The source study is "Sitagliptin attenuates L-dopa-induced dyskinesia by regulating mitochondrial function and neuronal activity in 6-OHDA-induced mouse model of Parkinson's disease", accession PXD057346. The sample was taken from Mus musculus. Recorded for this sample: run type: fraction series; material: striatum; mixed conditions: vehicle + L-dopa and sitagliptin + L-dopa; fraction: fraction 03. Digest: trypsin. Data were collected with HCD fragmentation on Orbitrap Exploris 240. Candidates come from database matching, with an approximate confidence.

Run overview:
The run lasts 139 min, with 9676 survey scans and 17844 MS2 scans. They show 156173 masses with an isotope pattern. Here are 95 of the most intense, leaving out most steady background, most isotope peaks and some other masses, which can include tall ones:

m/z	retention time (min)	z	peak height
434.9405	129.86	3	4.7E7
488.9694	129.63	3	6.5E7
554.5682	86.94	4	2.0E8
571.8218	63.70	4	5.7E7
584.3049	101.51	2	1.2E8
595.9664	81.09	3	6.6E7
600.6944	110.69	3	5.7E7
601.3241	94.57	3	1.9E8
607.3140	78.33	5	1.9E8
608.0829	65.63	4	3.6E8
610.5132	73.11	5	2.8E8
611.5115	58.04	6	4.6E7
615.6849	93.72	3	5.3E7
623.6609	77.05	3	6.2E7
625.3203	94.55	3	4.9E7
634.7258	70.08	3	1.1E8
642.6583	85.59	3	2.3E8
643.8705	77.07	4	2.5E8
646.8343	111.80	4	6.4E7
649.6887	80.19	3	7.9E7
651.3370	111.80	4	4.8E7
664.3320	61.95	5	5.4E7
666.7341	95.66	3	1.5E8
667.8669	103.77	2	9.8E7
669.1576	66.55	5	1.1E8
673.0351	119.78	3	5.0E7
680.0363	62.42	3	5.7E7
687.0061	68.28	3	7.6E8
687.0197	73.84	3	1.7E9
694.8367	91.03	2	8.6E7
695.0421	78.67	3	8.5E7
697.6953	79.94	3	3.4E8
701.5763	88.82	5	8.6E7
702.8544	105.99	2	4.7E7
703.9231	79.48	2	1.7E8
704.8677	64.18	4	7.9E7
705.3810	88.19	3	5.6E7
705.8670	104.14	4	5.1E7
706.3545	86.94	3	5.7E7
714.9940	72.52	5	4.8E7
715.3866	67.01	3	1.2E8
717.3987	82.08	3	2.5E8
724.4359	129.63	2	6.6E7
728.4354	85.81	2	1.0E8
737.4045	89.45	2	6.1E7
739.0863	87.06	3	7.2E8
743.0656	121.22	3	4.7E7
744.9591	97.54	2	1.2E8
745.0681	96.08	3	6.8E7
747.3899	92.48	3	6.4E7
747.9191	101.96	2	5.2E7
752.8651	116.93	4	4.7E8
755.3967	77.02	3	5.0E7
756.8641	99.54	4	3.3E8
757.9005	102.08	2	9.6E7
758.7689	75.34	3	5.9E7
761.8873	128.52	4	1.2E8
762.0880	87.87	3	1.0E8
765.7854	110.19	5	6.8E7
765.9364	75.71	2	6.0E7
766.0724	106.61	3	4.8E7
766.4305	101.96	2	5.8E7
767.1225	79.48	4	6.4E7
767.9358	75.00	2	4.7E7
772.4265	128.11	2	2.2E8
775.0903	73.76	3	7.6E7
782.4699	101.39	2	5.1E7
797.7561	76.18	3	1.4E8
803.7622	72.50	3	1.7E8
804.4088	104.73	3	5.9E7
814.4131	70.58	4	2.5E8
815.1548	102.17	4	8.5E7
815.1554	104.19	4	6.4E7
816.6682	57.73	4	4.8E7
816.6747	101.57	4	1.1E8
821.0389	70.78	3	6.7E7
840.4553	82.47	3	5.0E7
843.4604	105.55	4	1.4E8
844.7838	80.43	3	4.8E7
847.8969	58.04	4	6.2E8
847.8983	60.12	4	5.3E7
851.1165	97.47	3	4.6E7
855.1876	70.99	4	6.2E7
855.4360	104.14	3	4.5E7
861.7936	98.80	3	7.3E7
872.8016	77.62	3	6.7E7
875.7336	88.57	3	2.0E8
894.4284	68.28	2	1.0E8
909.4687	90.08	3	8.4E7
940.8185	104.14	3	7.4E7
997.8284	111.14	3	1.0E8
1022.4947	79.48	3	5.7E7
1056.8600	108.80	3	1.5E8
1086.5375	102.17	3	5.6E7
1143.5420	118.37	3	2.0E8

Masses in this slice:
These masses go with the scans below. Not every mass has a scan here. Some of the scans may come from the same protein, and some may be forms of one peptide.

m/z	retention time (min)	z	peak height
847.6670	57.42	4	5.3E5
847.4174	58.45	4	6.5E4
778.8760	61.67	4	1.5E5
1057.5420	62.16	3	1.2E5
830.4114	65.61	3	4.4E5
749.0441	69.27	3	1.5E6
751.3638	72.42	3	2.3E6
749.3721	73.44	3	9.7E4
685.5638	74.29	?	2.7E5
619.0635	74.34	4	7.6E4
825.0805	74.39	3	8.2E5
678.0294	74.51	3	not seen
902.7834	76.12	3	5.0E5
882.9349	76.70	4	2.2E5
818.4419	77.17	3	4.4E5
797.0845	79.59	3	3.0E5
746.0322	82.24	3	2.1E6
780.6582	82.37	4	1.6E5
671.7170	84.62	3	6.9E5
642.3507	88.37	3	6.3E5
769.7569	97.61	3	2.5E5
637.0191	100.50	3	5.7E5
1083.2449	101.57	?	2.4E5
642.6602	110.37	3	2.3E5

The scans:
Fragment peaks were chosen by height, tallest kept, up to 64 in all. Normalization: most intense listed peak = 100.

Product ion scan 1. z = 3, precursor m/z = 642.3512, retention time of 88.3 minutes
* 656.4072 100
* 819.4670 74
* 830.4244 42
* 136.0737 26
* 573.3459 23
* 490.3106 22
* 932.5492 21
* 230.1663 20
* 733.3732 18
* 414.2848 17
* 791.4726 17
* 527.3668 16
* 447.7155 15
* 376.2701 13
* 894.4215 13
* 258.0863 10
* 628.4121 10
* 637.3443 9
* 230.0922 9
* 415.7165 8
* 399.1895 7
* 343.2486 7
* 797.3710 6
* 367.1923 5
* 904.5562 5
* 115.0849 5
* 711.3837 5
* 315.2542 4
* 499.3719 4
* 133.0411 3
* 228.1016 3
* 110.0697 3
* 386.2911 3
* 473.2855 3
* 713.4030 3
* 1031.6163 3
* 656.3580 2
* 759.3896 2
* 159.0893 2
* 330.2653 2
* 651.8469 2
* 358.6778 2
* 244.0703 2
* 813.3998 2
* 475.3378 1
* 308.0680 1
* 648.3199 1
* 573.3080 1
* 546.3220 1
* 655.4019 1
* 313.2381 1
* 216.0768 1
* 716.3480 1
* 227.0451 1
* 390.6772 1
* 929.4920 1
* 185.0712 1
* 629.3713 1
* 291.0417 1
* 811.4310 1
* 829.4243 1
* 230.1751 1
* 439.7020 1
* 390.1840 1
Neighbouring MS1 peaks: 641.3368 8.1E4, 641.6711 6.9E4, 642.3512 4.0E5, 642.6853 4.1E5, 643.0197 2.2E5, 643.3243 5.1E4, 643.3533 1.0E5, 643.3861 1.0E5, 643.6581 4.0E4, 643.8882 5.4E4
Top candidate: [TMT6plex]-LALEYIVPC[Carbamidomethyl]M[Oxidation]NK[TMT6plex] - 0.99
Marked peaks: imm(C(cam)) = 133.04, imm(Y) = 136.07, int. PC[Carbamidomethyl]-CO = 230.09, whole tag = 230.17, int. PC[Carbamidomethyl] = 258.09, int. C[Carbamidomethyl]M[Oxidation] = 308.07, a1 = 315.25, b1 = 343.25, y4-CH4SO 2+ = 367.19, y1 = 376.27, a2 = 386.29, y4-NH3 2+ = 390.68, y4 2+ = 399.19, b2 = 414.28, y5-CH4SO 2+ = 415.72, y5 2+ = 447.72, y2-NH3 = 473.29, y2 = 490.31, a3 = 499.37, b3 = 527.37, y3-CH4SO = 573.35, a4 = 628.41, y3 = 637.34, b4 = 656.41, y4-CH4SO = 733.37, a5 = 791.47, y4 = 797.37, b5 = 819.47, y5-CH4SO = 830.42, y5 = 894.42, a6 = 904.56, y6-CH4SO = 929.49, b6 = 932.55, b7 = 1031.62

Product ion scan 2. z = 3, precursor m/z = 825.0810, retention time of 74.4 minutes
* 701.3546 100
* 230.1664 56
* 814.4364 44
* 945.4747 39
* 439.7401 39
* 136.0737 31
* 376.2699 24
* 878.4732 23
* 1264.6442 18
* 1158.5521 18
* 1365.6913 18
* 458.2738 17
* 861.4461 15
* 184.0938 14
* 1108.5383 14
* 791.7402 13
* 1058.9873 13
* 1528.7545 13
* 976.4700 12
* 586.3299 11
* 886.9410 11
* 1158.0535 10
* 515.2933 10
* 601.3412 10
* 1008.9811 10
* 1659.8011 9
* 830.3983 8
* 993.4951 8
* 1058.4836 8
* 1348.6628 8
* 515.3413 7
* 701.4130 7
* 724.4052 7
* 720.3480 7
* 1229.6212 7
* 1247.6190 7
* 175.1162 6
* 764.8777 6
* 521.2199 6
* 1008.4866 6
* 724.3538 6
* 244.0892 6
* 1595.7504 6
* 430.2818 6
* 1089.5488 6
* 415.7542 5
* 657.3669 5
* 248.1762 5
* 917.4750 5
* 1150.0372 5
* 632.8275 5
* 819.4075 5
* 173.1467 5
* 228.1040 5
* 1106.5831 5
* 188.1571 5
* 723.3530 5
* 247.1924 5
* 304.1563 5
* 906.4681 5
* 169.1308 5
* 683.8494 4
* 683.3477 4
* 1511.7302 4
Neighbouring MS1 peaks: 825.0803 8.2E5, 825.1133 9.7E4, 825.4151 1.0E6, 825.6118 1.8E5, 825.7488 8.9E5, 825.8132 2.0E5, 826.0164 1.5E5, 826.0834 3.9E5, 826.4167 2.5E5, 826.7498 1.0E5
Top candidate: [TMT6plex]-K[Succinyl]GADIMYTGTLDC[Carbamidomethyl]WRK[TMT6plex] - 0.90
Marked peaks: imm(Y) = 136.07, whole tag = 230.17, int. GAD = 244.09, y1 = 376.27, a1 = 430.28, y4 2+ = 439.74, b1 = 458.27, b2 = 515.29, y2-NH3 = 515.34, b3 = 586.33, y8 2+ = 632.83, y9 2+ = 683.35, y9 2+ M+1 = 683.85, b4 = 701.35, y3-NH3 = 701.41, y10 2+ = 764.88, b5 = 814.44, precursor-NH3 3+ = 819.41, y11 2+ = 830.40, y4-NH3 = 861.45, y4 = 878.47, y12 2+ = 886.94, a6 = 917.48, b6 = 945.47, y5-NH3 = 976.47, y5 = 993.50, y15 2+ = 1008.49, y15 2+ M+1 = 1008.98, y6-NH3 = 1089.55, y6 = 1106.58, b7 = 1108.54, y8-NH3 = 1247.62, y8 = 1264.64, y9-NH3 = 1348.66, y9 = 1365.69, y10-NH3 = 1511.73, y10 = 1528.75, b12 = 1595.75, y11 = 1659.80

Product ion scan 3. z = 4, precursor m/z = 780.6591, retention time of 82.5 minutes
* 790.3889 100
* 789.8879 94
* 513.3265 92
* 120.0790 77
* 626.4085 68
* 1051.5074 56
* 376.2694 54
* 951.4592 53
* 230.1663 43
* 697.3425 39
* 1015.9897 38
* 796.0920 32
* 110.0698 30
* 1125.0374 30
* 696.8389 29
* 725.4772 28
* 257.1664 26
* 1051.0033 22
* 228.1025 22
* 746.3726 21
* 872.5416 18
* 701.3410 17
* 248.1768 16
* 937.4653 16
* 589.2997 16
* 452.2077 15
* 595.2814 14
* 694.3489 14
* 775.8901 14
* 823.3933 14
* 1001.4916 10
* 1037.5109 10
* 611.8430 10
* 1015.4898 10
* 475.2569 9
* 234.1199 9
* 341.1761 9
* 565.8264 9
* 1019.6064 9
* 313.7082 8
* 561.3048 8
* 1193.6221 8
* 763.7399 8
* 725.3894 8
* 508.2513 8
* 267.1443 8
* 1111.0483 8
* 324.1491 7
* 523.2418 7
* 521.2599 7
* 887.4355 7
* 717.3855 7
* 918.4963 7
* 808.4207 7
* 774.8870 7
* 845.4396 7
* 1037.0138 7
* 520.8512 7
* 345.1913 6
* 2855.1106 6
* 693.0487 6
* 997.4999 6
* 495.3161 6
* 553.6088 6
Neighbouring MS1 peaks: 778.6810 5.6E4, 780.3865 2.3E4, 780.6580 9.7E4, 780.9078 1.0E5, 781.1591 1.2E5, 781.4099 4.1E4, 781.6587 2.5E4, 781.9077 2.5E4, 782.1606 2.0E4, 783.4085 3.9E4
Top candidate: [TMT6plex]-DYSVELQRGDVSPPEQAFFVLHK[TMT6plex] - 0.99
Marked peaks: imm(H) = 110.07, imm(F) = 120.08, whole tag = 230.17, y2 2+ = 257.17, y3 2+ = 313.71, int. PPE = 324.15, b1 = 345.19, y1 = 376.27, int. PPEQ = 452.21, y2-H2O = 495.32, b2 = 508.25, y2 = 513.33, int. PPEQA = 523.24, b3 = 595.28, y3 = 626.41, b4 = 694.35, b10 2+ = 696.84, b10 2+ M+1 = 697.34, y4 = 725.48, b11 2+ = 746.37, b12 2+ = 789.89, b12 2+ M+1 = 790.39, b5 = 823.39, y5 = 872.54, b15 2+ = 951.46, b16 2+ = 1015.49, y6 = 1019.61, b17 2+ = 1051.00

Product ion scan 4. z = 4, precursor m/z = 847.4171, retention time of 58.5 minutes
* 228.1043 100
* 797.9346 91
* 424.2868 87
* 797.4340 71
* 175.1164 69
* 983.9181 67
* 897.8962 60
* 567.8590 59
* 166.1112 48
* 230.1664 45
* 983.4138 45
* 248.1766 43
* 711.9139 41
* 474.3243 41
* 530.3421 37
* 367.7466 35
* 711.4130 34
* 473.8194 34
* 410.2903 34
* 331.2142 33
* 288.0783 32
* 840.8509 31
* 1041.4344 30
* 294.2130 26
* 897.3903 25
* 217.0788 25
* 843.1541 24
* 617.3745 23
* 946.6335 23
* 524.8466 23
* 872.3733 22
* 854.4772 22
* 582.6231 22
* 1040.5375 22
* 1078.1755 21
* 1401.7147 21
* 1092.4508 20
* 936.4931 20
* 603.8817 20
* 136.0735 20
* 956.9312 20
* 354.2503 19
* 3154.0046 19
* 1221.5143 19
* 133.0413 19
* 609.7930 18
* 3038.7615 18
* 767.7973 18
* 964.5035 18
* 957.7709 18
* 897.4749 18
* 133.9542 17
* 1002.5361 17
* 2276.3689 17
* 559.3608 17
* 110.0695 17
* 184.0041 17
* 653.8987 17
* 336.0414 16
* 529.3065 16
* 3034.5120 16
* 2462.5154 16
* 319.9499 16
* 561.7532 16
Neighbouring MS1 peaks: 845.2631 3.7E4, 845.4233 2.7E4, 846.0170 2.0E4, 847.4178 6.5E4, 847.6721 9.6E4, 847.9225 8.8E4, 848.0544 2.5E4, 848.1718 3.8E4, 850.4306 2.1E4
Top candidate: [TMT6plex]-K[TMT6plex]FLVTSATN[Deamidated]GDISC[Carbamidomethyl]SEATGVQEDADRR - 0.40
Marked peaks: imm(C(cam)) = 133.04, y2 2+ = 166.11, y1 = 175.12, whole tag = 230.17, int. N[Deamidated]GD = 288.08, b1 2+ = 294.21, y2 = 331.21, b2 2+ = 367.75, b3 2+ = 424.29, b4 2+ = 473.82, b6 2+ = 567.86, b8 2+ = 653.90, b9 2+ = 711.41, b9 2+ M+1 = 711.91, b11 2+ = 797.43, b11 2+ M+1 = 797.93, y15 2+ = 840.85, precursor-NH3 4+ = 843.15, y7-NH3 = 872.37, y16 2+ = 897.39, b4 = 946.63, y18 2+ = 983.41, y18 2+ M+1 = 983.92

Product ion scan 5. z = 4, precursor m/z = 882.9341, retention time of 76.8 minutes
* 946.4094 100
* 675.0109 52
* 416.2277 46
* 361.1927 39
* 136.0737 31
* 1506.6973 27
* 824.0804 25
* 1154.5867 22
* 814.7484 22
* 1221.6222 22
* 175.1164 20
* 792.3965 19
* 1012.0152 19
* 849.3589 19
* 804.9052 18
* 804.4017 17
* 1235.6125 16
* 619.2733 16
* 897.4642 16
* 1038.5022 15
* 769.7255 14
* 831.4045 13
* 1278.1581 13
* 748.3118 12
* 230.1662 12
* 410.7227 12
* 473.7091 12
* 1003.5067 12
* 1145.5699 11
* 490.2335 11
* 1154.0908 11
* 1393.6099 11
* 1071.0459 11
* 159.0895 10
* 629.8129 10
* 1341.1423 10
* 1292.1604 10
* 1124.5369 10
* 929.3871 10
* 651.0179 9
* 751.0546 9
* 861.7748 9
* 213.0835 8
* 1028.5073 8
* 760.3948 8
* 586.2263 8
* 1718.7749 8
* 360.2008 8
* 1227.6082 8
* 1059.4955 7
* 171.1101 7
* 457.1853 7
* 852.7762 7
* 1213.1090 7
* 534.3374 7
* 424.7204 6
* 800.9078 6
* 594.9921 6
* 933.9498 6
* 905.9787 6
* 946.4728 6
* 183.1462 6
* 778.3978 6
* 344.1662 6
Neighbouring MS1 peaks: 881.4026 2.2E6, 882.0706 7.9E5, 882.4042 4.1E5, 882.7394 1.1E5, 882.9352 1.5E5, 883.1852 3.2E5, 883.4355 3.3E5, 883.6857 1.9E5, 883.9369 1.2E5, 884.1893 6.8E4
Top candidate: [TMT6plex]-ADFREPNAQVSRPIPDIGGGYIPTEEEWR - 0.99
Marked peaks: imm(Y) = 136.07, imm(W) = 159.09, int. IG = 171.11, y1 = 175.12, int. PD = 213.08, whole tag = 230.17, y2-NH3 = 344.17, b4 2+ = 360.20, y2 = 361.19, b2 = 416.23, b5 2+ = 424.72, int. PTEE = 457.19, y7 2+ = 473.71, y3 = 490.23, int. PTEEE = 586.23, y4 = 619.27, b9 2+ = 629.81, b16 3+ = 675.01, y5 = 748.31, b20 3+ = 769.73, b12-NH3 2+ = 792.40, b12 2+ = 800.91, b21 3+ = 824.08, b5-NH3 = 831.40, y6 = 849.36, b22 3+ = 861.77, b14-NH3 2+ = 897.46, b14 2+ = 905.98, y7-NH3 = 929.39, y7 = 946.41, b16-NH3 2+ = 1003.51, b16 2+ = 1012.02, y27 3+ = 1038.50, y8 = 1059.50, b20-NH3 2+ = 1145.57, b20 2+ = 1154.09, b20 2+ M+1 = 1154.59, y22 2+ = 1235.61, b22 2+ = 1292.16, y24 2+ = 1341.14, y12 = 1393.61, y13 = 1506.70, y15 = 1718.77

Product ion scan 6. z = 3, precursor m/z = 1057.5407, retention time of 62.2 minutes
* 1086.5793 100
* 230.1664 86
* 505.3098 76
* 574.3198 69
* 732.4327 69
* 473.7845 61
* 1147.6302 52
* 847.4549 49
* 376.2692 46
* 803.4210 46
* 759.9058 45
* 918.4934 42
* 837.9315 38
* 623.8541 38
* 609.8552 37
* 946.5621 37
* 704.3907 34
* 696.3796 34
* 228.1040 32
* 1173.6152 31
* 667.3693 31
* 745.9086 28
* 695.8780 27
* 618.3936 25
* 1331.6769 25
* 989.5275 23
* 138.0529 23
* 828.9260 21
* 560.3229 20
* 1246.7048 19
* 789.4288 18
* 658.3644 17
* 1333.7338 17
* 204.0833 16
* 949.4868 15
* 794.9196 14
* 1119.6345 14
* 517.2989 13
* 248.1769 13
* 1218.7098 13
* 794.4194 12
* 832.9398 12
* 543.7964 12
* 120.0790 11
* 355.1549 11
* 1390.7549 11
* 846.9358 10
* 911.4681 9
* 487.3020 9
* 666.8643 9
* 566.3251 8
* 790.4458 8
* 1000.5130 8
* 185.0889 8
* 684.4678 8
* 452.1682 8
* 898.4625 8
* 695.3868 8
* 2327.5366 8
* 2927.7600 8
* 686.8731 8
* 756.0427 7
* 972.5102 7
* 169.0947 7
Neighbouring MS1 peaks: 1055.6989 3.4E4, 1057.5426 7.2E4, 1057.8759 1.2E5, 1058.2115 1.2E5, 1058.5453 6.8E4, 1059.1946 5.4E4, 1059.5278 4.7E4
Top candidate: [TMT6plex]-PK[TMT6plex]FDSNVSGQSSFGTSPAADNIEK[TMT6plex] - 0.99
Marked peaks: imm(F) = 120.08, int. PA = 169.09, int. SP = 185.09, whole tag = 230.17, int. PAAD = 355.15, y1 = 376.27, b4 2+ = 473.78, y2-H2O = 487.30, y2 = 505.31, b5 2+ = 517.30, y8 2+ = 543.80, b6 2+ = 574.32, y3 = 618.39, b7 2+ = 623.85, b8-H2O 2+ = 658.36, b8 2+ = 667.37, b2 = 684.47, b9-H2O 2+ = 686.87, b9 2+ = 695.88, b9 2+ M+1 = 696.38, y4 = 732.43, b10 2+ = 759.91, b11-H2O 2+ = 794.42, b11-H2O 2+ M+1 = 794.92, b11 2+ = 803.42, b12-H2O 2+ = 837.93, b12 2+ = 846.94, y5 = 847.45, b13-H2O 2+ = 911.47, y6 = 918.49, b4 = 946.56, y7-NH3 = 972.51, y7 = 989.53, y8 = 1086.58, a6 = 1119.63, b6 = 1147.63, y9 = 1173.62, a7 = 1218.71, b7 = 1246.70, y11 = 1331.68, b8 = 1333.73, b9 = 1390.75

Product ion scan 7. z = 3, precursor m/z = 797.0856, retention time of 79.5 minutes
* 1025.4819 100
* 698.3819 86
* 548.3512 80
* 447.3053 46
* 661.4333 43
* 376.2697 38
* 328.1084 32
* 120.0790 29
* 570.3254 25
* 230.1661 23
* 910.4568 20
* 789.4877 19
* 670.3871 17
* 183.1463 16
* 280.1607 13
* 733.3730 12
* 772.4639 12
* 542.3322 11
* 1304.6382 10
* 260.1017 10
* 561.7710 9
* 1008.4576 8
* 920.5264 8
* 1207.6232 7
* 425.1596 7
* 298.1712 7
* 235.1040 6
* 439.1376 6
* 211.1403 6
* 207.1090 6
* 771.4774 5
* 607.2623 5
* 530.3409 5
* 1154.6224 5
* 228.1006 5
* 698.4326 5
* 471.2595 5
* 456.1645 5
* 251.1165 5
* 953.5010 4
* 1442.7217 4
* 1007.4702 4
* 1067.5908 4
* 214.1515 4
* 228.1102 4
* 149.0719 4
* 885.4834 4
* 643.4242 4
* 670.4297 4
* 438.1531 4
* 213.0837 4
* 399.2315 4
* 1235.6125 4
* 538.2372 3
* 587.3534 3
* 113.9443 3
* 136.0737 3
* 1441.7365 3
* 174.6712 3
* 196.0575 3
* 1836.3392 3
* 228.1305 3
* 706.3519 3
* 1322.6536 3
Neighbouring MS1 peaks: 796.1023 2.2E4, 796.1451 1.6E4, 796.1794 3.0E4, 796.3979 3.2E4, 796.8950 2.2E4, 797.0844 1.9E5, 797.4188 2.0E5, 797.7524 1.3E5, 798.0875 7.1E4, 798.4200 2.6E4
Top candidate: RNVTVQPDDPISFMQLTAK[TMT6plex] - 0.99
Marked peaks: imm(F) = 120.08, int. PI-CO = 183.15, int. SF-CO = 207.11, int. PI = 211.14, int. PD = 213.08, int. VQ = 228.13, whole tag = 230.17, int. SF = 235.10, int. MQ = 260.10, int. PIS-H2O = 280.16, int. PIS = 298.17, int. PDD = 328.11, y1 = 376.27, int. PDDP = 425.16, y2 = 447.31, int. QPDD = 456.16, b4 = 471.26, y3-H2O = 530.34, int. PDDPI = 538.24, a5 = 542.33, y3 = 548.35, b10 2+ = 561.77, b5 = 570.33, y4-H2O = 643.42, y4 = 661.43, a6 = 670.39, b6 = 698.38, y5-H2O = 771.48, y5-NH3 = 772.46, y5 = 789.49, b8 = 910.46, y6 = 920.53, b9-NH3 = 1008.46, b9 = 1025.48, y7 = 1067.59, y8 = 1154.62, a11 = 1207.62, b11 = 1235.61, b12-H2O = 1304.64, b12 = 1322.65

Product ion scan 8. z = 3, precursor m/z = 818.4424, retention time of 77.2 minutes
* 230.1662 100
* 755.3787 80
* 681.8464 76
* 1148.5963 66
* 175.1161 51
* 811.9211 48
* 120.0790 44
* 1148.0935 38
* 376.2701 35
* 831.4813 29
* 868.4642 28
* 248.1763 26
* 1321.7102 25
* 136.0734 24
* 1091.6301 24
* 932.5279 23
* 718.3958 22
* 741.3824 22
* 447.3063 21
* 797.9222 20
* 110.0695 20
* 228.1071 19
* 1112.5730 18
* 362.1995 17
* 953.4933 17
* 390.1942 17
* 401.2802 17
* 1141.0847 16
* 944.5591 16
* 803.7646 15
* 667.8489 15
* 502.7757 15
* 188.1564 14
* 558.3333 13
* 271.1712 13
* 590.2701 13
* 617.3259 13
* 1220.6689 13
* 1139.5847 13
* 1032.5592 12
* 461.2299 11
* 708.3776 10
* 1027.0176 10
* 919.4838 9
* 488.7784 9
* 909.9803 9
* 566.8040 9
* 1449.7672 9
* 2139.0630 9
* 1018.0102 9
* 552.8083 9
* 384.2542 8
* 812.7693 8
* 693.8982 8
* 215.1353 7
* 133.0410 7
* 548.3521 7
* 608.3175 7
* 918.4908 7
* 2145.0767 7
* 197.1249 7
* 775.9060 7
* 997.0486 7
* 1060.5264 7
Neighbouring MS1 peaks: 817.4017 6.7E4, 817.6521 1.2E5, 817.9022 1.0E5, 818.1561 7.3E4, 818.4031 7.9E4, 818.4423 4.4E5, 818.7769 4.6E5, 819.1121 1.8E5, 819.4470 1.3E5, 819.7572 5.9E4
Top candidate: [TMT6plex]-C[Carbamidomethyl]AEGK[TMT6plex]QTEFIITSEILR - 0.99
Marked peaks: imm(F) = 120.08, imm(C(cam)) = 133.04, y1 = 175.12, int. IT-H2O = 197.12, int. IT = 215.14, whole tag = 230.17, y2-NH3 = 271.17, a1 = 362.20, y3-NH3 = 384.25, b1 = 390.19, y3 = 401.28, b2 = 461.23, b5 2+ = 502.78, b6 2+ = 566.80, b3 = 590.27, b7-H2O 2+ = 608.32, b7 2+ = 617.33, b8 2+ = 681.85, y6 = 718.40, b9 2+ = 755.38, b10 2+ = 811.92, precursor-NH3 3+ = 812.77, y7 = 831.48, b11 2+ = 868.46, b12-H2O 2+ = 909.98, y14 2+ = 932.53, y8 = 944.56, b13-H2O 2+ = 953.49, y15 2+ = 997.05, b14-H2O 2+ = 1018.01, b14 2+ = 1027.02, y16 2+ = 1032.56, y9 = 1091.63, y10 = 1220.67, y11 = 1321.71, y12 = 1449.77

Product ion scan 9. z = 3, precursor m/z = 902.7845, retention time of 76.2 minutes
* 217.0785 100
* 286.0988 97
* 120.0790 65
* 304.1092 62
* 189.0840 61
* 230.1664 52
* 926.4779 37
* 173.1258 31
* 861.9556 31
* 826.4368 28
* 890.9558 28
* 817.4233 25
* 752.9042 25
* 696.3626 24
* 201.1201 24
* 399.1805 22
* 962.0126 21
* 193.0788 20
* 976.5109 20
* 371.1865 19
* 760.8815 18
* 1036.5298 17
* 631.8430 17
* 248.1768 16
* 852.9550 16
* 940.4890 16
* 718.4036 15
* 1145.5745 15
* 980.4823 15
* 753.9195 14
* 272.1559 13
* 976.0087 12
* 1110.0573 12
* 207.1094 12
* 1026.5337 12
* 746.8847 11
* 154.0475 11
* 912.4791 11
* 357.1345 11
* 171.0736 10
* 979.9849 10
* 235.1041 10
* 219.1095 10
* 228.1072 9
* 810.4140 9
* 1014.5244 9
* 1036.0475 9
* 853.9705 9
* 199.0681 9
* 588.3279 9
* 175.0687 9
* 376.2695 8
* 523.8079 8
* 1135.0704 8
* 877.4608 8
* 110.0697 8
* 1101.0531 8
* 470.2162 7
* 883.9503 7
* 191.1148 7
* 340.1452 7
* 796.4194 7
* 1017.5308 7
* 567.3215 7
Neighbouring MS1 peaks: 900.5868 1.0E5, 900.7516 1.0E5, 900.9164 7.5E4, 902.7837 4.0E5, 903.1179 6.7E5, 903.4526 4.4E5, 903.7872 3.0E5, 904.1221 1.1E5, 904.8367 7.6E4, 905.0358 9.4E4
Top candidate: SESIAFIEESK[TMT6plex]K[TMT6plex]DTDEVFSS - 0.90
Marked peaks: imm(F) = 120.08, int. SI-CO = 173.13, y2-H2O = 175.07, a2 = 189.08, int. AF-CO = 191.11, y2 = 193.08, b2-H2O = 199.07, int. SI = 201.12, int. FS-CO = 207.11, b2 = 217.08, int. AF = 219.11, whole tag = 230.17, int. FS = 235.10, int. SIA = 272.16, b3-H2O = 286.10, b3 = 304.11, y3 = 340.15, b4-H2O = 399.18, b5-H2O = 470.22, b13 2+ = 962.01, y13 2+ = 979.98, y13 2+ M+1 = 980.48, y14 2+ = 1036.53, y15-H2O 2+ = 1101.05, y15 2+ = 1110.06, y16 2+ = 1145.57

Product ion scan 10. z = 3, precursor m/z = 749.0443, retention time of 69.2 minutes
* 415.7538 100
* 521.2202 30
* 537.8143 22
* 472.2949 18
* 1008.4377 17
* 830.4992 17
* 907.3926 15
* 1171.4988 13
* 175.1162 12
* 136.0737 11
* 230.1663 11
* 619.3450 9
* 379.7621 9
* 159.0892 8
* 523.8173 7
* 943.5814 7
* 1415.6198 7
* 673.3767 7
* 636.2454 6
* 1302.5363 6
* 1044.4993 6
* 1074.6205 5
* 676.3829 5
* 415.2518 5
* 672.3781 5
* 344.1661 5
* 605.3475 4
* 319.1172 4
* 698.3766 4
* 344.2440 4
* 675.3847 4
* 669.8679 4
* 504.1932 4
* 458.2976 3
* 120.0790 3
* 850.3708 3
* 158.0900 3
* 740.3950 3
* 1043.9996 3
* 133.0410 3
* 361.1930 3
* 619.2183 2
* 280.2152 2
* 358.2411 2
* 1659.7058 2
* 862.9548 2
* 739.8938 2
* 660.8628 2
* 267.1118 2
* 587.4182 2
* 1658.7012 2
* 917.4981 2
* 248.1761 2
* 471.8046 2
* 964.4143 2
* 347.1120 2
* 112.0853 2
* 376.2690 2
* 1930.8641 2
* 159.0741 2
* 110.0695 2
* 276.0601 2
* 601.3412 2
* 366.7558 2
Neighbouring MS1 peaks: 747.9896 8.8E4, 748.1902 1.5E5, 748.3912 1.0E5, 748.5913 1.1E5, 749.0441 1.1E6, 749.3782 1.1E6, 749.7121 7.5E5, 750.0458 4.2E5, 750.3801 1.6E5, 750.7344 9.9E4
Top candidate: [TMT6plex]-K[TMT6plex]GADIMYTGTLDC[Carbamidomethyl]WR - 0.99
Marked peaks: imm(R-NH3) = 112.09, imm(C(cam)) = 133.04, imm(Y) = 136.07, y1-NH3 = 158.09, int. TG = 159.07, imm(W) = 159.09, y1 = 175.12, whole tag = 230.17, int. DC[Carbamidomethyl] = 276.06, int. C[Carbamidomethyl]W-CO = 319.12, y2-NH3 = 344.17, int. C[Carbamidomethyl]W = 347.11, b3 2+ = 358.24, y2 = 361.19, b4 2+ = 415.75, b5 2+ = 472.29, y3-NH3 = 504.19, y3 = 521.22, b6 2+ = 537.81, b1 = 587.42, y4-NH3 = 619.22, b7 2+ = 619.35, y4 = 636.25, b8-H2O 2+ = 660.86, b8 2+ = 669.87, b9 2+ = 698.38, b10-H2O 2+ = 739.89, b10-H2O 2+ M+1 = 740.40, b4 = 830.50, y6 = 850.37, b12 2+ = 862.95, y7 = 907.39, b5 = 943.58, y8 = 1008.44, b6 = 1074.62, y9 = 1171.50, y10 = 1302.54, y11 = 1415.62, y14 = 1658.70, y14 M+1 = 1659.71

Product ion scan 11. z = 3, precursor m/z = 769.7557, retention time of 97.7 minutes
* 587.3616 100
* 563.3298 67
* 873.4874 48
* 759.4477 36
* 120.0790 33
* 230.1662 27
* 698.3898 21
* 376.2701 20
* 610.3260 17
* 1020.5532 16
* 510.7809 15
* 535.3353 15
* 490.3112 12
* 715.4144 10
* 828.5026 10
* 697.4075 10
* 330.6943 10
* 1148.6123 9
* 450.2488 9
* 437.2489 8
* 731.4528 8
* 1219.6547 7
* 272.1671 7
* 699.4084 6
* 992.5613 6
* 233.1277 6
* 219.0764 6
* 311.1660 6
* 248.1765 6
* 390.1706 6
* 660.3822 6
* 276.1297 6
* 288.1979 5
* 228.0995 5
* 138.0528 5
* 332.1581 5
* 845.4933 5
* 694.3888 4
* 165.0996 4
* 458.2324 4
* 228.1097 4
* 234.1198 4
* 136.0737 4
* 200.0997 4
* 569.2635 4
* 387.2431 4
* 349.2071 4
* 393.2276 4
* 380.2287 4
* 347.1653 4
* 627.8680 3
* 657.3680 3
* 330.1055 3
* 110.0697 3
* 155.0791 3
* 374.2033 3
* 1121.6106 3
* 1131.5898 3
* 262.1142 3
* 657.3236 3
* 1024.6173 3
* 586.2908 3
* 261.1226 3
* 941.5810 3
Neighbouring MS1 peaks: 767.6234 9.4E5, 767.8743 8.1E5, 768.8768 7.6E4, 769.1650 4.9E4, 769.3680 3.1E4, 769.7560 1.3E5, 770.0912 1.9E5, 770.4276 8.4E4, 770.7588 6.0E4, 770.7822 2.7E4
Top candidate: [TMT6plex]-YGLPVNFQAM[Oxidation]LLQPNK[TMT6plex] - 0.99
Marked peaks: imm(F) = 120.08, imm(Y) = 136.07, int. QA = 200.10, int. AM[Oxidation] = 219.08, whole tag = 230.17, int. M[Oxidation]L-CO = 233.13, int. NF-CO = 234.12, int. M[Oxidation]L = 261.12, int. NF = 262.11, int. FQ = 276.13, int. PVN = 311.17, int. AM[Oxidation]L = 332.16, int. FQA = 347.17, int. M[Oxidation]LL = 374.20, y1 = 376.27, int. NFQ = 390.17, b1 = 393.23, b2 = 450.25, int. PVNF = 458.23, y2 = 490.31, a3 = 535.34, b3 = 563.33, int. PVNFQ = 586.29, y3 = 587.36, int. PVNFQA = 657.32, b4 = 660.38, y4-H2O = 697.41, y4-NH3 = 698.39, y4 = 715.41, a5 = 731.45, b5 = 759.45, y5 = 828.50, a6 = 845.49, b6 = 873.49, y6 = 941.58, a7 = 992.56, b7 = 1020.55, y7-CH4SO = 1024.62, b8-NH3 = 1131.59, b8 = 1148.61, b9 = 1219.65

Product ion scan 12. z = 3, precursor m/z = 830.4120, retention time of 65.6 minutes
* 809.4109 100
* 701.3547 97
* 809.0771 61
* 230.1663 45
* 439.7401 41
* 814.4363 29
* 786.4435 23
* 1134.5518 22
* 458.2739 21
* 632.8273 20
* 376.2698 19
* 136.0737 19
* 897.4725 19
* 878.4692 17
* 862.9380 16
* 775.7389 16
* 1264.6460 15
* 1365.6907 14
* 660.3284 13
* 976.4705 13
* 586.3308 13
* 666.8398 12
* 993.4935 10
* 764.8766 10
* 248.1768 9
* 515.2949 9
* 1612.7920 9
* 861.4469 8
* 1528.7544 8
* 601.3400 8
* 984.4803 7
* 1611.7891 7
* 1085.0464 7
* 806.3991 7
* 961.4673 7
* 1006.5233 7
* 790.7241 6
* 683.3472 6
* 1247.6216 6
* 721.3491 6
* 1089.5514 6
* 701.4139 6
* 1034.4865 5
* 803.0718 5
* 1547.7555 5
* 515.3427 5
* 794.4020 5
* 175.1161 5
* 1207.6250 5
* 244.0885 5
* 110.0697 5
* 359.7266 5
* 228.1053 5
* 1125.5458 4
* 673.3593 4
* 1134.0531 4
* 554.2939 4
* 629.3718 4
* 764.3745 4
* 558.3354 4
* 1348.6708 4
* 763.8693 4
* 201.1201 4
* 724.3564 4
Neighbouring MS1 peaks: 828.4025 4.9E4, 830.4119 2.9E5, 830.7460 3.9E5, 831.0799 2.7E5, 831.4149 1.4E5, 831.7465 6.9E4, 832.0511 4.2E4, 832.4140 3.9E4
Relative to scan 2, this peptide measures about 15.99 Da heavier. The peaks in common include scan 2's y4, y4 2+, y5, y8, y8 2+, y9, y10 and y10 2+. Moved by the same mass: that scan's b6 to 961.47.
Top candidate: [TMT6plex]-K[Succinyl]GADIM[Oxidation]YTGTLDC[Carbamidomethyl]WRK[TMT6plex] - 0.90
Marked peaks: imm(Y) = 136.07, whole tag = 230.17, int. GAD = 244.09, y3 2+ = 359.73, y1 = 376.27, y4 2+ = 439.74, b1 = 458.27, b2 = 515.29, y2-NH3 = 515.34, a3 = 558.34, b3 = 586.33, y8 2+ = 632.83, a4 = 673.36, b4-H2O = 683.35, b4 = 701.35, y3-NH3 = 701.41, y10 2+ = 764.88, a5 = 786.44, precursor-CH4SO 3+ = 809.08, precursor-CH4SO 3+ M+1 = 809.41, b5 = 814.44, y4-NH3 = 861.45, y4 = 878.47, b6-CH4SO = 897.47, b6 = 961.47, y5-NH3 = 976.47, y5 = 993.49, y6-NH3 = 1089.55, y7 = 1207.63, y8-NH3 = 1247.62, y8 = 1264.65, y9-NH3 = 1348.67, y9 = 1365.69, y10 = 1528.75, b12-CH4SO = 1547.76, y11-CH4SO = 1611.79, y11-CH4SO M+1 = 1612.79

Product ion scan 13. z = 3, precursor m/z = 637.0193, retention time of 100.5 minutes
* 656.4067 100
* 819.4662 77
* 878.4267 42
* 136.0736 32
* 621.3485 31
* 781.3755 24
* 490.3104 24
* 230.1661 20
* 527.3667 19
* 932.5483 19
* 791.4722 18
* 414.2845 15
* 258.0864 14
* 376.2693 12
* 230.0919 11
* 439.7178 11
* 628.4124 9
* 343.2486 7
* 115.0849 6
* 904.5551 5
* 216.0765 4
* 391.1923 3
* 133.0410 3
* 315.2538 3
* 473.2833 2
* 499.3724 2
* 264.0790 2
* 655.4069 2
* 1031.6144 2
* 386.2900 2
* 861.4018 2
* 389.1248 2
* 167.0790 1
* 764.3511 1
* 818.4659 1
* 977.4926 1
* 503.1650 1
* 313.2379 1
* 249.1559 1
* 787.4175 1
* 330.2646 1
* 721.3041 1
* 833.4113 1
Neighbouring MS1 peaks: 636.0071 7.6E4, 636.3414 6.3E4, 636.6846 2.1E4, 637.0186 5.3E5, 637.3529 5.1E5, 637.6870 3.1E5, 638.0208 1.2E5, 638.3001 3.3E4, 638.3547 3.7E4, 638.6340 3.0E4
Compared with scan 1, this peptide measures about 16.00 Da lighter. Recurring here: that scan's b2, b3, b4, b5, b6, b7, y1 and y2. Moved by the same mass, divided by the ion's charge: scan 1's y3 to 621.35, y4 to 781.38, y4 2+ to 391.19, y5 to 878.43, y5 2+ to 439.72.
Top candidate: [TMT6plex]-LALEYIVPC[Carbamidomethyl]MNK[TMT6plex] - 0.99
Marked peaks: imm(C(cam)) = 133.04, imm(Y) = 136.07, int. PC[Carbamidomethyl]-CO = 230.09, whole tag = 230.17, int. PC[Carbamidomethyl] = 258.09, a1 = 315.25, b1 = 343.25, y1 = 376.27, a2 = 386.29, int. PC[Carbamidomethyl]M = 389.12, y4 2+ = 391.19, b2 = 414.28, y5 2+ = 439.72, y2-NH3 = 473.28, y2 = 490.31, a3 = 499.37, int. PC[Carbamidomethyl]MN = 503.17, b3 = 527.37, y3 = 621.35, a4 = 628.41, b4 = 656.41, y4-NH3 = 764.35, y4 = 781.38, a5 = 791.47, b5 = 819.47, y5-NH3 = 861.40, y5 = 878.43, a6 = 904.56, b6 = 932.55, y6 = 977.49, b7 = 1031.61

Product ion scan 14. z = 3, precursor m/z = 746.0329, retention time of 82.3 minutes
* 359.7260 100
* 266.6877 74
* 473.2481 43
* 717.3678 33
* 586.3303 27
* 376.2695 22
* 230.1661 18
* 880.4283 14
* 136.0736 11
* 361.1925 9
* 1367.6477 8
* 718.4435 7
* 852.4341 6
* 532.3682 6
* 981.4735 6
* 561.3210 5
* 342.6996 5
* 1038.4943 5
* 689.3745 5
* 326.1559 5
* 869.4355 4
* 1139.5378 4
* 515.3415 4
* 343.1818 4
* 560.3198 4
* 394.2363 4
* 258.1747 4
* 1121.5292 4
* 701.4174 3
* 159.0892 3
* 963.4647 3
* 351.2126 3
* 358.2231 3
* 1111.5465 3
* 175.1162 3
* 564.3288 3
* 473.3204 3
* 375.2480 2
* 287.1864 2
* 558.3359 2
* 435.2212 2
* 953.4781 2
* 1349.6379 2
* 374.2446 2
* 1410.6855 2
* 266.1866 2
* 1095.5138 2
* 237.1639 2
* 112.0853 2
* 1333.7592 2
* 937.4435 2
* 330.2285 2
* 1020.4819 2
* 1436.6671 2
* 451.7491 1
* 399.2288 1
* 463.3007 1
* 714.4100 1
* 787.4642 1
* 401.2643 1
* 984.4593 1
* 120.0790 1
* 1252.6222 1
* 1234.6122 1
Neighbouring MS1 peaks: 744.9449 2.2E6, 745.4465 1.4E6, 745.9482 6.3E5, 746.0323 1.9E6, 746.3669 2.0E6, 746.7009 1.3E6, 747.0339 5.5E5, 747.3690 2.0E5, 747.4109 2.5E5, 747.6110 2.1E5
Top candidate: [TMT6plex]-GADIMYTGTLDC[Trioxidation]WRK[TMT6plex] - 0.90
Marked peaks: imm(R-NH3) = 112.09, imm(Y) = 136.07, imm(W) = 159.09, whole tag = 230.17, y2-NH3 2+ = 258.17, y2 2+ = 266.69, b1 = 287.19, a2 = 330.23, int. WR = 343.18, y3-NH3 2+ = 351.21, b2 = 358.22, y3 2+ = 359.73, y1 = 376.27, y4 2+ = 435.22, b3 = 473.25, y2-NH3 = 515.34, y2 = 532.37, a4 = 558.34, b4 = 586.33, a5 = 689.37, y3-NH3 = 701.42, b5 = 717.37, y3 = 718.44, a6 = 852.43, y4 = 869.44, b6 = 880.43, a7 = 953.48, b7-H2O = 963.46, b7 = 981.47, y5 = 984.46, b8-H2O = 1020.48, b8 = 1038.49, a9 = 1111.55, b9-H2O = 1121.53, b9 = 1139.54, b10-H2O = 1234.61, b10 = 1252.62, b11-H2O = 1349.64, b11 = 1367.65

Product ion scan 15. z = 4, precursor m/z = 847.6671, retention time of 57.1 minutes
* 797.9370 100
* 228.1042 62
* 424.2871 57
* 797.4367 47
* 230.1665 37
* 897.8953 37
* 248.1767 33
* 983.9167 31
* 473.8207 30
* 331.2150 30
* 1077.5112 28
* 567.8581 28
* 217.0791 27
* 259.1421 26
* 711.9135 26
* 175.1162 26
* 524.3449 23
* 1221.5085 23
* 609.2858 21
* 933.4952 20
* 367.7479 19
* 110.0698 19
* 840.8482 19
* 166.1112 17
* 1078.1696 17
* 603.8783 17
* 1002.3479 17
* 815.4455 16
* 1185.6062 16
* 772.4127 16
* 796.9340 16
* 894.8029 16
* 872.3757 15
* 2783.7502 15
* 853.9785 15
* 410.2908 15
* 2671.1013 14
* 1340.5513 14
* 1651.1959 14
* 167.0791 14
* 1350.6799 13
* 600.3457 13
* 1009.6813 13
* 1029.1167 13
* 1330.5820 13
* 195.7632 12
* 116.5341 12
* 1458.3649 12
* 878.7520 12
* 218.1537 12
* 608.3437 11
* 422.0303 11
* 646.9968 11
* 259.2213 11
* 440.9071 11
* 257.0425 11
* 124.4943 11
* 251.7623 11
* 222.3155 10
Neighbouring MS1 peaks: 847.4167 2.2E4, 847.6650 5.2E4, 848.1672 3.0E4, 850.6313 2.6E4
Top candidate: [TMT6plex]-K[TMT6plex]FLVTSATN[Deamidated]GDISC[Carbamidomethyl]SEATGVQEDADRR picked at isotope +1 - 0.90
Marked peaks: y2 2+ = 166.11, y1 = 175.12, whole tag = 230.17, y4 2+ = 259.14, y2 = 331.22, b2 2+ = 367.75, b3 2+ = 424.29, b4 2+ = 473.82, b5 2+ = 524.34, b6 2+ = 567.86, y11 2+ = 609.29, b11 2+ = 797.44, b11 2+ M+1 = 797.94, y15 2+ = 840.85, b12 2+ = 853.98, y7-NH3 = 872.38

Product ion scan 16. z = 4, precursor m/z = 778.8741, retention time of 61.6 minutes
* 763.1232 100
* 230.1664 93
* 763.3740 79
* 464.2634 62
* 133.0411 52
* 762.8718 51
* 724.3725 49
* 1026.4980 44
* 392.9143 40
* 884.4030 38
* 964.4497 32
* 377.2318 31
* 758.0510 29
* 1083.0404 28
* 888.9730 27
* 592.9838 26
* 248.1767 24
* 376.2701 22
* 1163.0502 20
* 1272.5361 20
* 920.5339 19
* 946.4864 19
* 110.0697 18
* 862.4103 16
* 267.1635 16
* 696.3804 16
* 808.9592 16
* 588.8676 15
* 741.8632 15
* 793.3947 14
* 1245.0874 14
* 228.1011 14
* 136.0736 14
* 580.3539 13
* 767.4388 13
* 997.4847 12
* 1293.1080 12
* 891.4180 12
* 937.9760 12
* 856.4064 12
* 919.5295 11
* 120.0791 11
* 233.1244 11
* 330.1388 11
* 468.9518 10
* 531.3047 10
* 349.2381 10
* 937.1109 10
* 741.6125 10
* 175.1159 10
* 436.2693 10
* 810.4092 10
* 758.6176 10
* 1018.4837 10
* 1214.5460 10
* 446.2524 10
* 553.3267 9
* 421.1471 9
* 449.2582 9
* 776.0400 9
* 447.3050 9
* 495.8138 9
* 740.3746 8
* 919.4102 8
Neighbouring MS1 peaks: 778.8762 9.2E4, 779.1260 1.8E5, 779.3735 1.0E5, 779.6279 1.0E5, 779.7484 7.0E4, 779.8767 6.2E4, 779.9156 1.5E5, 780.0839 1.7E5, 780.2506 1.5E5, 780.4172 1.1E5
Top candidate: [TMT6plex]-FSPYC[Carbamidomethyl]LC[Carbamidomethyl]DC[Carbamidomethyl]M[Oxidation]ELDRASEK[TMT6plex]K[TMT6plex] - 0.99
Marked peaks: imm(F) = 120.08, imm(C(cam)) = 133.04, imm(Y) = 136.07, whole tag = 230.17, a1 = 349.24, y1 = 376.27, b1 = 377.23, y6 3+ = 392.91, int. PYC[Carbamidomethyl] = 421.15, a2 = 436.27, b2-H2O = 446.25, b2 = 464.26, y8 3+ = 468.95, y6-NH3 2+ = 580.35, y6 2+ = 588.87, a4 = 696.38, b4 = 724.37, precursor-CH4SO 4+ = 762.87, precursor-CH4SO 4+ M+1 = 763.12, precursor-CH4SO 4+ M+2 = 763.37, y9 2+ = 767.44, a5 = 856.41, b5 = 884.40, b6 = 997.48, b8 = 1272.54

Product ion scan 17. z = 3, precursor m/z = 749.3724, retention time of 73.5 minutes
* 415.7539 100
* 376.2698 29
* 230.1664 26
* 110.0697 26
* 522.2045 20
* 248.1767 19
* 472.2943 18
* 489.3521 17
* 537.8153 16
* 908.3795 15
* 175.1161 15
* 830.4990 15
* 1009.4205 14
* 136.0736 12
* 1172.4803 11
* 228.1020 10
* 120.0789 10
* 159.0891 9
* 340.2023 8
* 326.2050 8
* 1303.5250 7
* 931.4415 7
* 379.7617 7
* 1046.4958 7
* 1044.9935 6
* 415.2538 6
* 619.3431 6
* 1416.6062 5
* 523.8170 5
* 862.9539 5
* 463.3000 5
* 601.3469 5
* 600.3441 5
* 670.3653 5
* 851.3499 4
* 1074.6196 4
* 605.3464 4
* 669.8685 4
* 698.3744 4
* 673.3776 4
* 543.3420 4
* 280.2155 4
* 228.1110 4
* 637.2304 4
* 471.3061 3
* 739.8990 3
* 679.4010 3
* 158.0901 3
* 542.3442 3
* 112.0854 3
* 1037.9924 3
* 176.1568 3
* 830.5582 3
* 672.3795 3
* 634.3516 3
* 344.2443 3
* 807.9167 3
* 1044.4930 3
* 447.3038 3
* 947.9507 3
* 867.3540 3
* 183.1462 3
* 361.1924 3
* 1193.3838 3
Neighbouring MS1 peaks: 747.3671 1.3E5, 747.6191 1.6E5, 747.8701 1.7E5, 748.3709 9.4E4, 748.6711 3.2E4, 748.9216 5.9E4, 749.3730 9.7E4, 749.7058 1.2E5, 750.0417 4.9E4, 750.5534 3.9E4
Top candidate: no reliable match

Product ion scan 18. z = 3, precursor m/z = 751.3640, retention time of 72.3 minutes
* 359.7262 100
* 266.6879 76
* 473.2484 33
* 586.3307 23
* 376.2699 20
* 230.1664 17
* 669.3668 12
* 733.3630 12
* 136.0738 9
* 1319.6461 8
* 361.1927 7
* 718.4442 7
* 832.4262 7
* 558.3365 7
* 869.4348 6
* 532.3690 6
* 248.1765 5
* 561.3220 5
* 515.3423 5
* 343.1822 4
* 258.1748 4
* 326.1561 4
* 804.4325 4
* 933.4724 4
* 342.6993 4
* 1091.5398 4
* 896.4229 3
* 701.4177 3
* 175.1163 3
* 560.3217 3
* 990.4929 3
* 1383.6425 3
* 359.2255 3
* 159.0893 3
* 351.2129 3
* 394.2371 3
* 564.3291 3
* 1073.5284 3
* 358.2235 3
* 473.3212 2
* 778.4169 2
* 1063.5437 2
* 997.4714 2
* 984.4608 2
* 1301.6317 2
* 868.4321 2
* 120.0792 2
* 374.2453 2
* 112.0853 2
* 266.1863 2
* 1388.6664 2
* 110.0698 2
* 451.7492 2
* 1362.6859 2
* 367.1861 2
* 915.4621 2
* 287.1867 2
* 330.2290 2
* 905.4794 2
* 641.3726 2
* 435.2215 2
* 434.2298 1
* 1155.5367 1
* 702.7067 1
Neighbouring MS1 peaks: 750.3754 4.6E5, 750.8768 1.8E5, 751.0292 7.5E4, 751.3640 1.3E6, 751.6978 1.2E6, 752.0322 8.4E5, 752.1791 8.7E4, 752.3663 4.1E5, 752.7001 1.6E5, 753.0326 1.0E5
Compared with scan 14, the neutral mass is about 15.99 Da heavier. The peaks in common include scan 14's y1, y2, y2 2+, y3, y3 2+, y4, y4 2+ and y5. Shifted by that mass: that scan's b5 to 733.36, b6 to 896.42, b7 to 997.47, b9 to 1155.54, b11 to 1383.64.
Top candidate: [TMT6plex]-GADIM[Oxidation]YTGTLDC[Trioxidation]WRK[TMT6plex] - 0.90
Marked peaks: imm(R-NH3) = 112.09, imm(Y) = 136.07, imm(W) = 159.09, whole tag = 230.17, y2-NH3 2+ = 258.17, y2 2+ = 266.69, b1 = 287.19, a2 = 330.23, int. WR = 343.18, y3-NH3 2+ = 351.21, b2 = 358.22, y3 2+ = 359.73, y1 = 376.27, y4 2+ = 435.22, b3 = 473.25, y2-NH3 = 515.34, y2 = 532.37, a4 = 558.34, b4 = 586.33, b5-CH4SO = 669.37, y3-NH3 = 701.42, y3 = 718.44, b5 = 733.36, b6-CH4SO = 832.43, a6 = 868.43, y4 = 869.43, b6 = 896.42, b7-CH4SO = 933.47, y5 = 984.46, b8-CH4SO = 990.49, b7 = 997.47, b9-CH4SO = 1091.54, b9 = 1155.54, b11-CH4SO = 1319.65, b11 = 1383.64

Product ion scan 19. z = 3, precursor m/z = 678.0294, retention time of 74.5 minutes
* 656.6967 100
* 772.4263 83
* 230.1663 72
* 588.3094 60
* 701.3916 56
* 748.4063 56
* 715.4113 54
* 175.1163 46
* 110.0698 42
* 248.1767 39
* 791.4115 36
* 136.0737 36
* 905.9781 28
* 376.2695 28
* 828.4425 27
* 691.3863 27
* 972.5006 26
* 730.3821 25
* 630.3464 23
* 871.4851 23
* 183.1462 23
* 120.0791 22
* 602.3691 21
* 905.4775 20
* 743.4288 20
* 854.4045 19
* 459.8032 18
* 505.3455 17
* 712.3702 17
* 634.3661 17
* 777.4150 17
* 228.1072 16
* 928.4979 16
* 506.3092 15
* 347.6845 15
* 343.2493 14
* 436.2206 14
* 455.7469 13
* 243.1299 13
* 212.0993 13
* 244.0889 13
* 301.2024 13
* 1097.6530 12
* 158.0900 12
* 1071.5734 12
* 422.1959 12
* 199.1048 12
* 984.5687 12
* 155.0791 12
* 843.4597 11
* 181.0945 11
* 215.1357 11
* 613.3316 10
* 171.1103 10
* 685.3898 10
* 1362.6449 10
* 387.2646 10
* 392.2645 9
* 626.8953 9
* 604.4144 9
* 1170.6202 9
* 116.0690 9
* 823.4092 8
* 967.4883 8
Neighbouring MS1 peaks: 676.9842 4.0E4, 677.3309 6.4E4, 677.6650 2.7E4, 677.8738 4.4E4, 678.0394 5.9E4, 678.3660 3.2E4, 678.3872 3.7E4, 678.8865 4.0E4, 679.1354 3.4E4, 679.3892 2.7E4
Top candidate: [TMT6plex]-M[Oxidation]GTERDLLQLGGELVR - 0.99
Marked peaks: y1-NH3 = 158.09, y1 = 175.12, whole tag = 230.17, y3 = 387.26, y6 = 630.35, precursor-CH4SO 3+ = 656.70, b11 2+ = 730.38, y7 = 743.43, b13 2+ = 823.41, y15 2+ = 828.44, y8 = 871.49, y9 = 984.57, y10 = 1097.65

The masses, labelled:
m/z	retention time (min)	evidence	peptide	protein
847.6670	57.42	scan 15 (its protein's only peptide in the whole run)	[TMT6plex]-K[TMT6plex]FLVTSATN[Deamidated]GDISC[Carbamidomethyl]SEATGVQEDADRR picked at isotope +1	Kidins220 (rests on one peptide)
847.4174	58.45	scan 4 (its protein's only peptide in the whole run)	[TMT6plex]-K[TMT6plex]FLVTSATN[Deamidated]GDISC[Carbamidomethyl]SEATGVQEDADRR (only a guess)	Kidins220, if the peptide is right (rests on one peptide)
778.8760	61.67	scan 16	[TMT6plex]-FSPYC[Carbamidomethyl]LC[Carbamidomethyl]DC[Carbamidomethyl]M[Oxidation]ELDRASEK[TMT6plex]K[TMT6plex]	Tsc2
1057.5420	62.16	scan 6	[TMT6plex]-PK[TMT6plex]FDSNVSGQSSFGTSPAADNIEK[TMT6plex]	Ociad1
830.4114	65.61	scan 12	[TMT6plex]-K[Succinyl]GADIM[Oxidation]YTGTLDC[Carbamidomethyl]WRK[TMT6plex]	Slc25a4
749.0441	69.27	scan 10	[TMT6plex]-K[TMT6plex]GADIMYTGTLDC[Carbamidomethyl]WR	Slc25a4
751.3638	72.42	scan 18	[TMT6plex]-GADIM[Oxidation]YTGTLDC[Trioxidation]WRK[TMT6plex]	Slc25a4
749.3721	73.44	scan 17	no label	-
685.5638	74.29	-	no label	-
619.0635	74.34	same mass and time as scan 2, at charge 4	[TMT6plex]-K[Succinyl]GADIMYTGTLDC[Carbamidomethyl]WRK[TMT6plex]	Slc25a4
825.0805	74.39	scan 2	[TMT6plex]-K[Succinyl]GADIMYTGTLDC[Carbamidomethyl]WRK[TMT6plex]	Slc25a4
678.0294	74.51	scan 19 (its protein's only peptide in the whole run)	[TMT6plex]-M[Oxidation]GTERDLLQLGGELVR	Crocc (rests on one peptide)
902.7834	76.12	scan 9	SESIAFIEESK[TMT6plex]K[TMT6plex]DTDEVFSS	Nos1
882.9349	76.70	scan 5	[TMT6plex]-ADFREPNAQVSRPIPDIGGGYIPTEEEWR	Ociad1
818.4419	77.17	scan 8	[TMT6plex]-C[Carbamidomethyl]AEGK[TMT6plex]QTEFIITSEILR	Tsc2
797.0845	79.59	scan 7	RNVTVQPDDPISFMQLTAK[TMT6plex]	Copb1
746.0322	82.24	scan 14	[TMT6plex]-GADIMYTGTLDC[Trioxidation]WRK[TMT6plex]	Slc25a4
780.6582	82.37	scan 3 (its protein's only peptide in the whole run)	[TMT6plex]-DYSVELQRGDVSPPEQAFFVLHK[TMT6plex]	Il33 (rests on one peptide)
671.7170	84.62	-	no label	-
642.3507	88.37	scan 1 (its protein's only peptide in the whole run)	[TMT6plex]-LALEYIVPC[Carbamidomethyl]M[Oxidation]NK[TMT6plex]	Egln1 (rests on one peptide)
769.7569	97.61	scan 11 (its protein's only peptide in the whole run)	[TMT6plex]-YGLPVNFQAM[Oxidation]LLQPNK[TMT6plex]	Atp6v1c1 (rests on one peptide)
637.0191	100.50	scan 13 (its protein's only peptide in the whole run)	[TMT6plex]-LALEYIVPC[Carbamidomethyl]MNK[TMT6plex]	Egln1 (rests on one peptide)
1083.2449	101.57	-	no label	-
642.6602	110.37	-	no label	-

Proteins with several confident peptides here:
- Scans 2, 10, 12, 14 and 18: 3 peptides of ADP/ATP translocase 1 (Slc25a4, P48962). These scans cover residues 245-260 of its 298 residues.
- Scans 5 and 6: 2 peptides of OCIA domain-containing protein 1 (Ociad1, Q9CRD0). These scans cover residues 5-33 and 132-155 of its 247 residues.
- Scans 8 and 16: 2 peptides of Tuberin (Tsc2, Q61037). These scans cover residues 30-46 and 640-658 of its 1814 residues.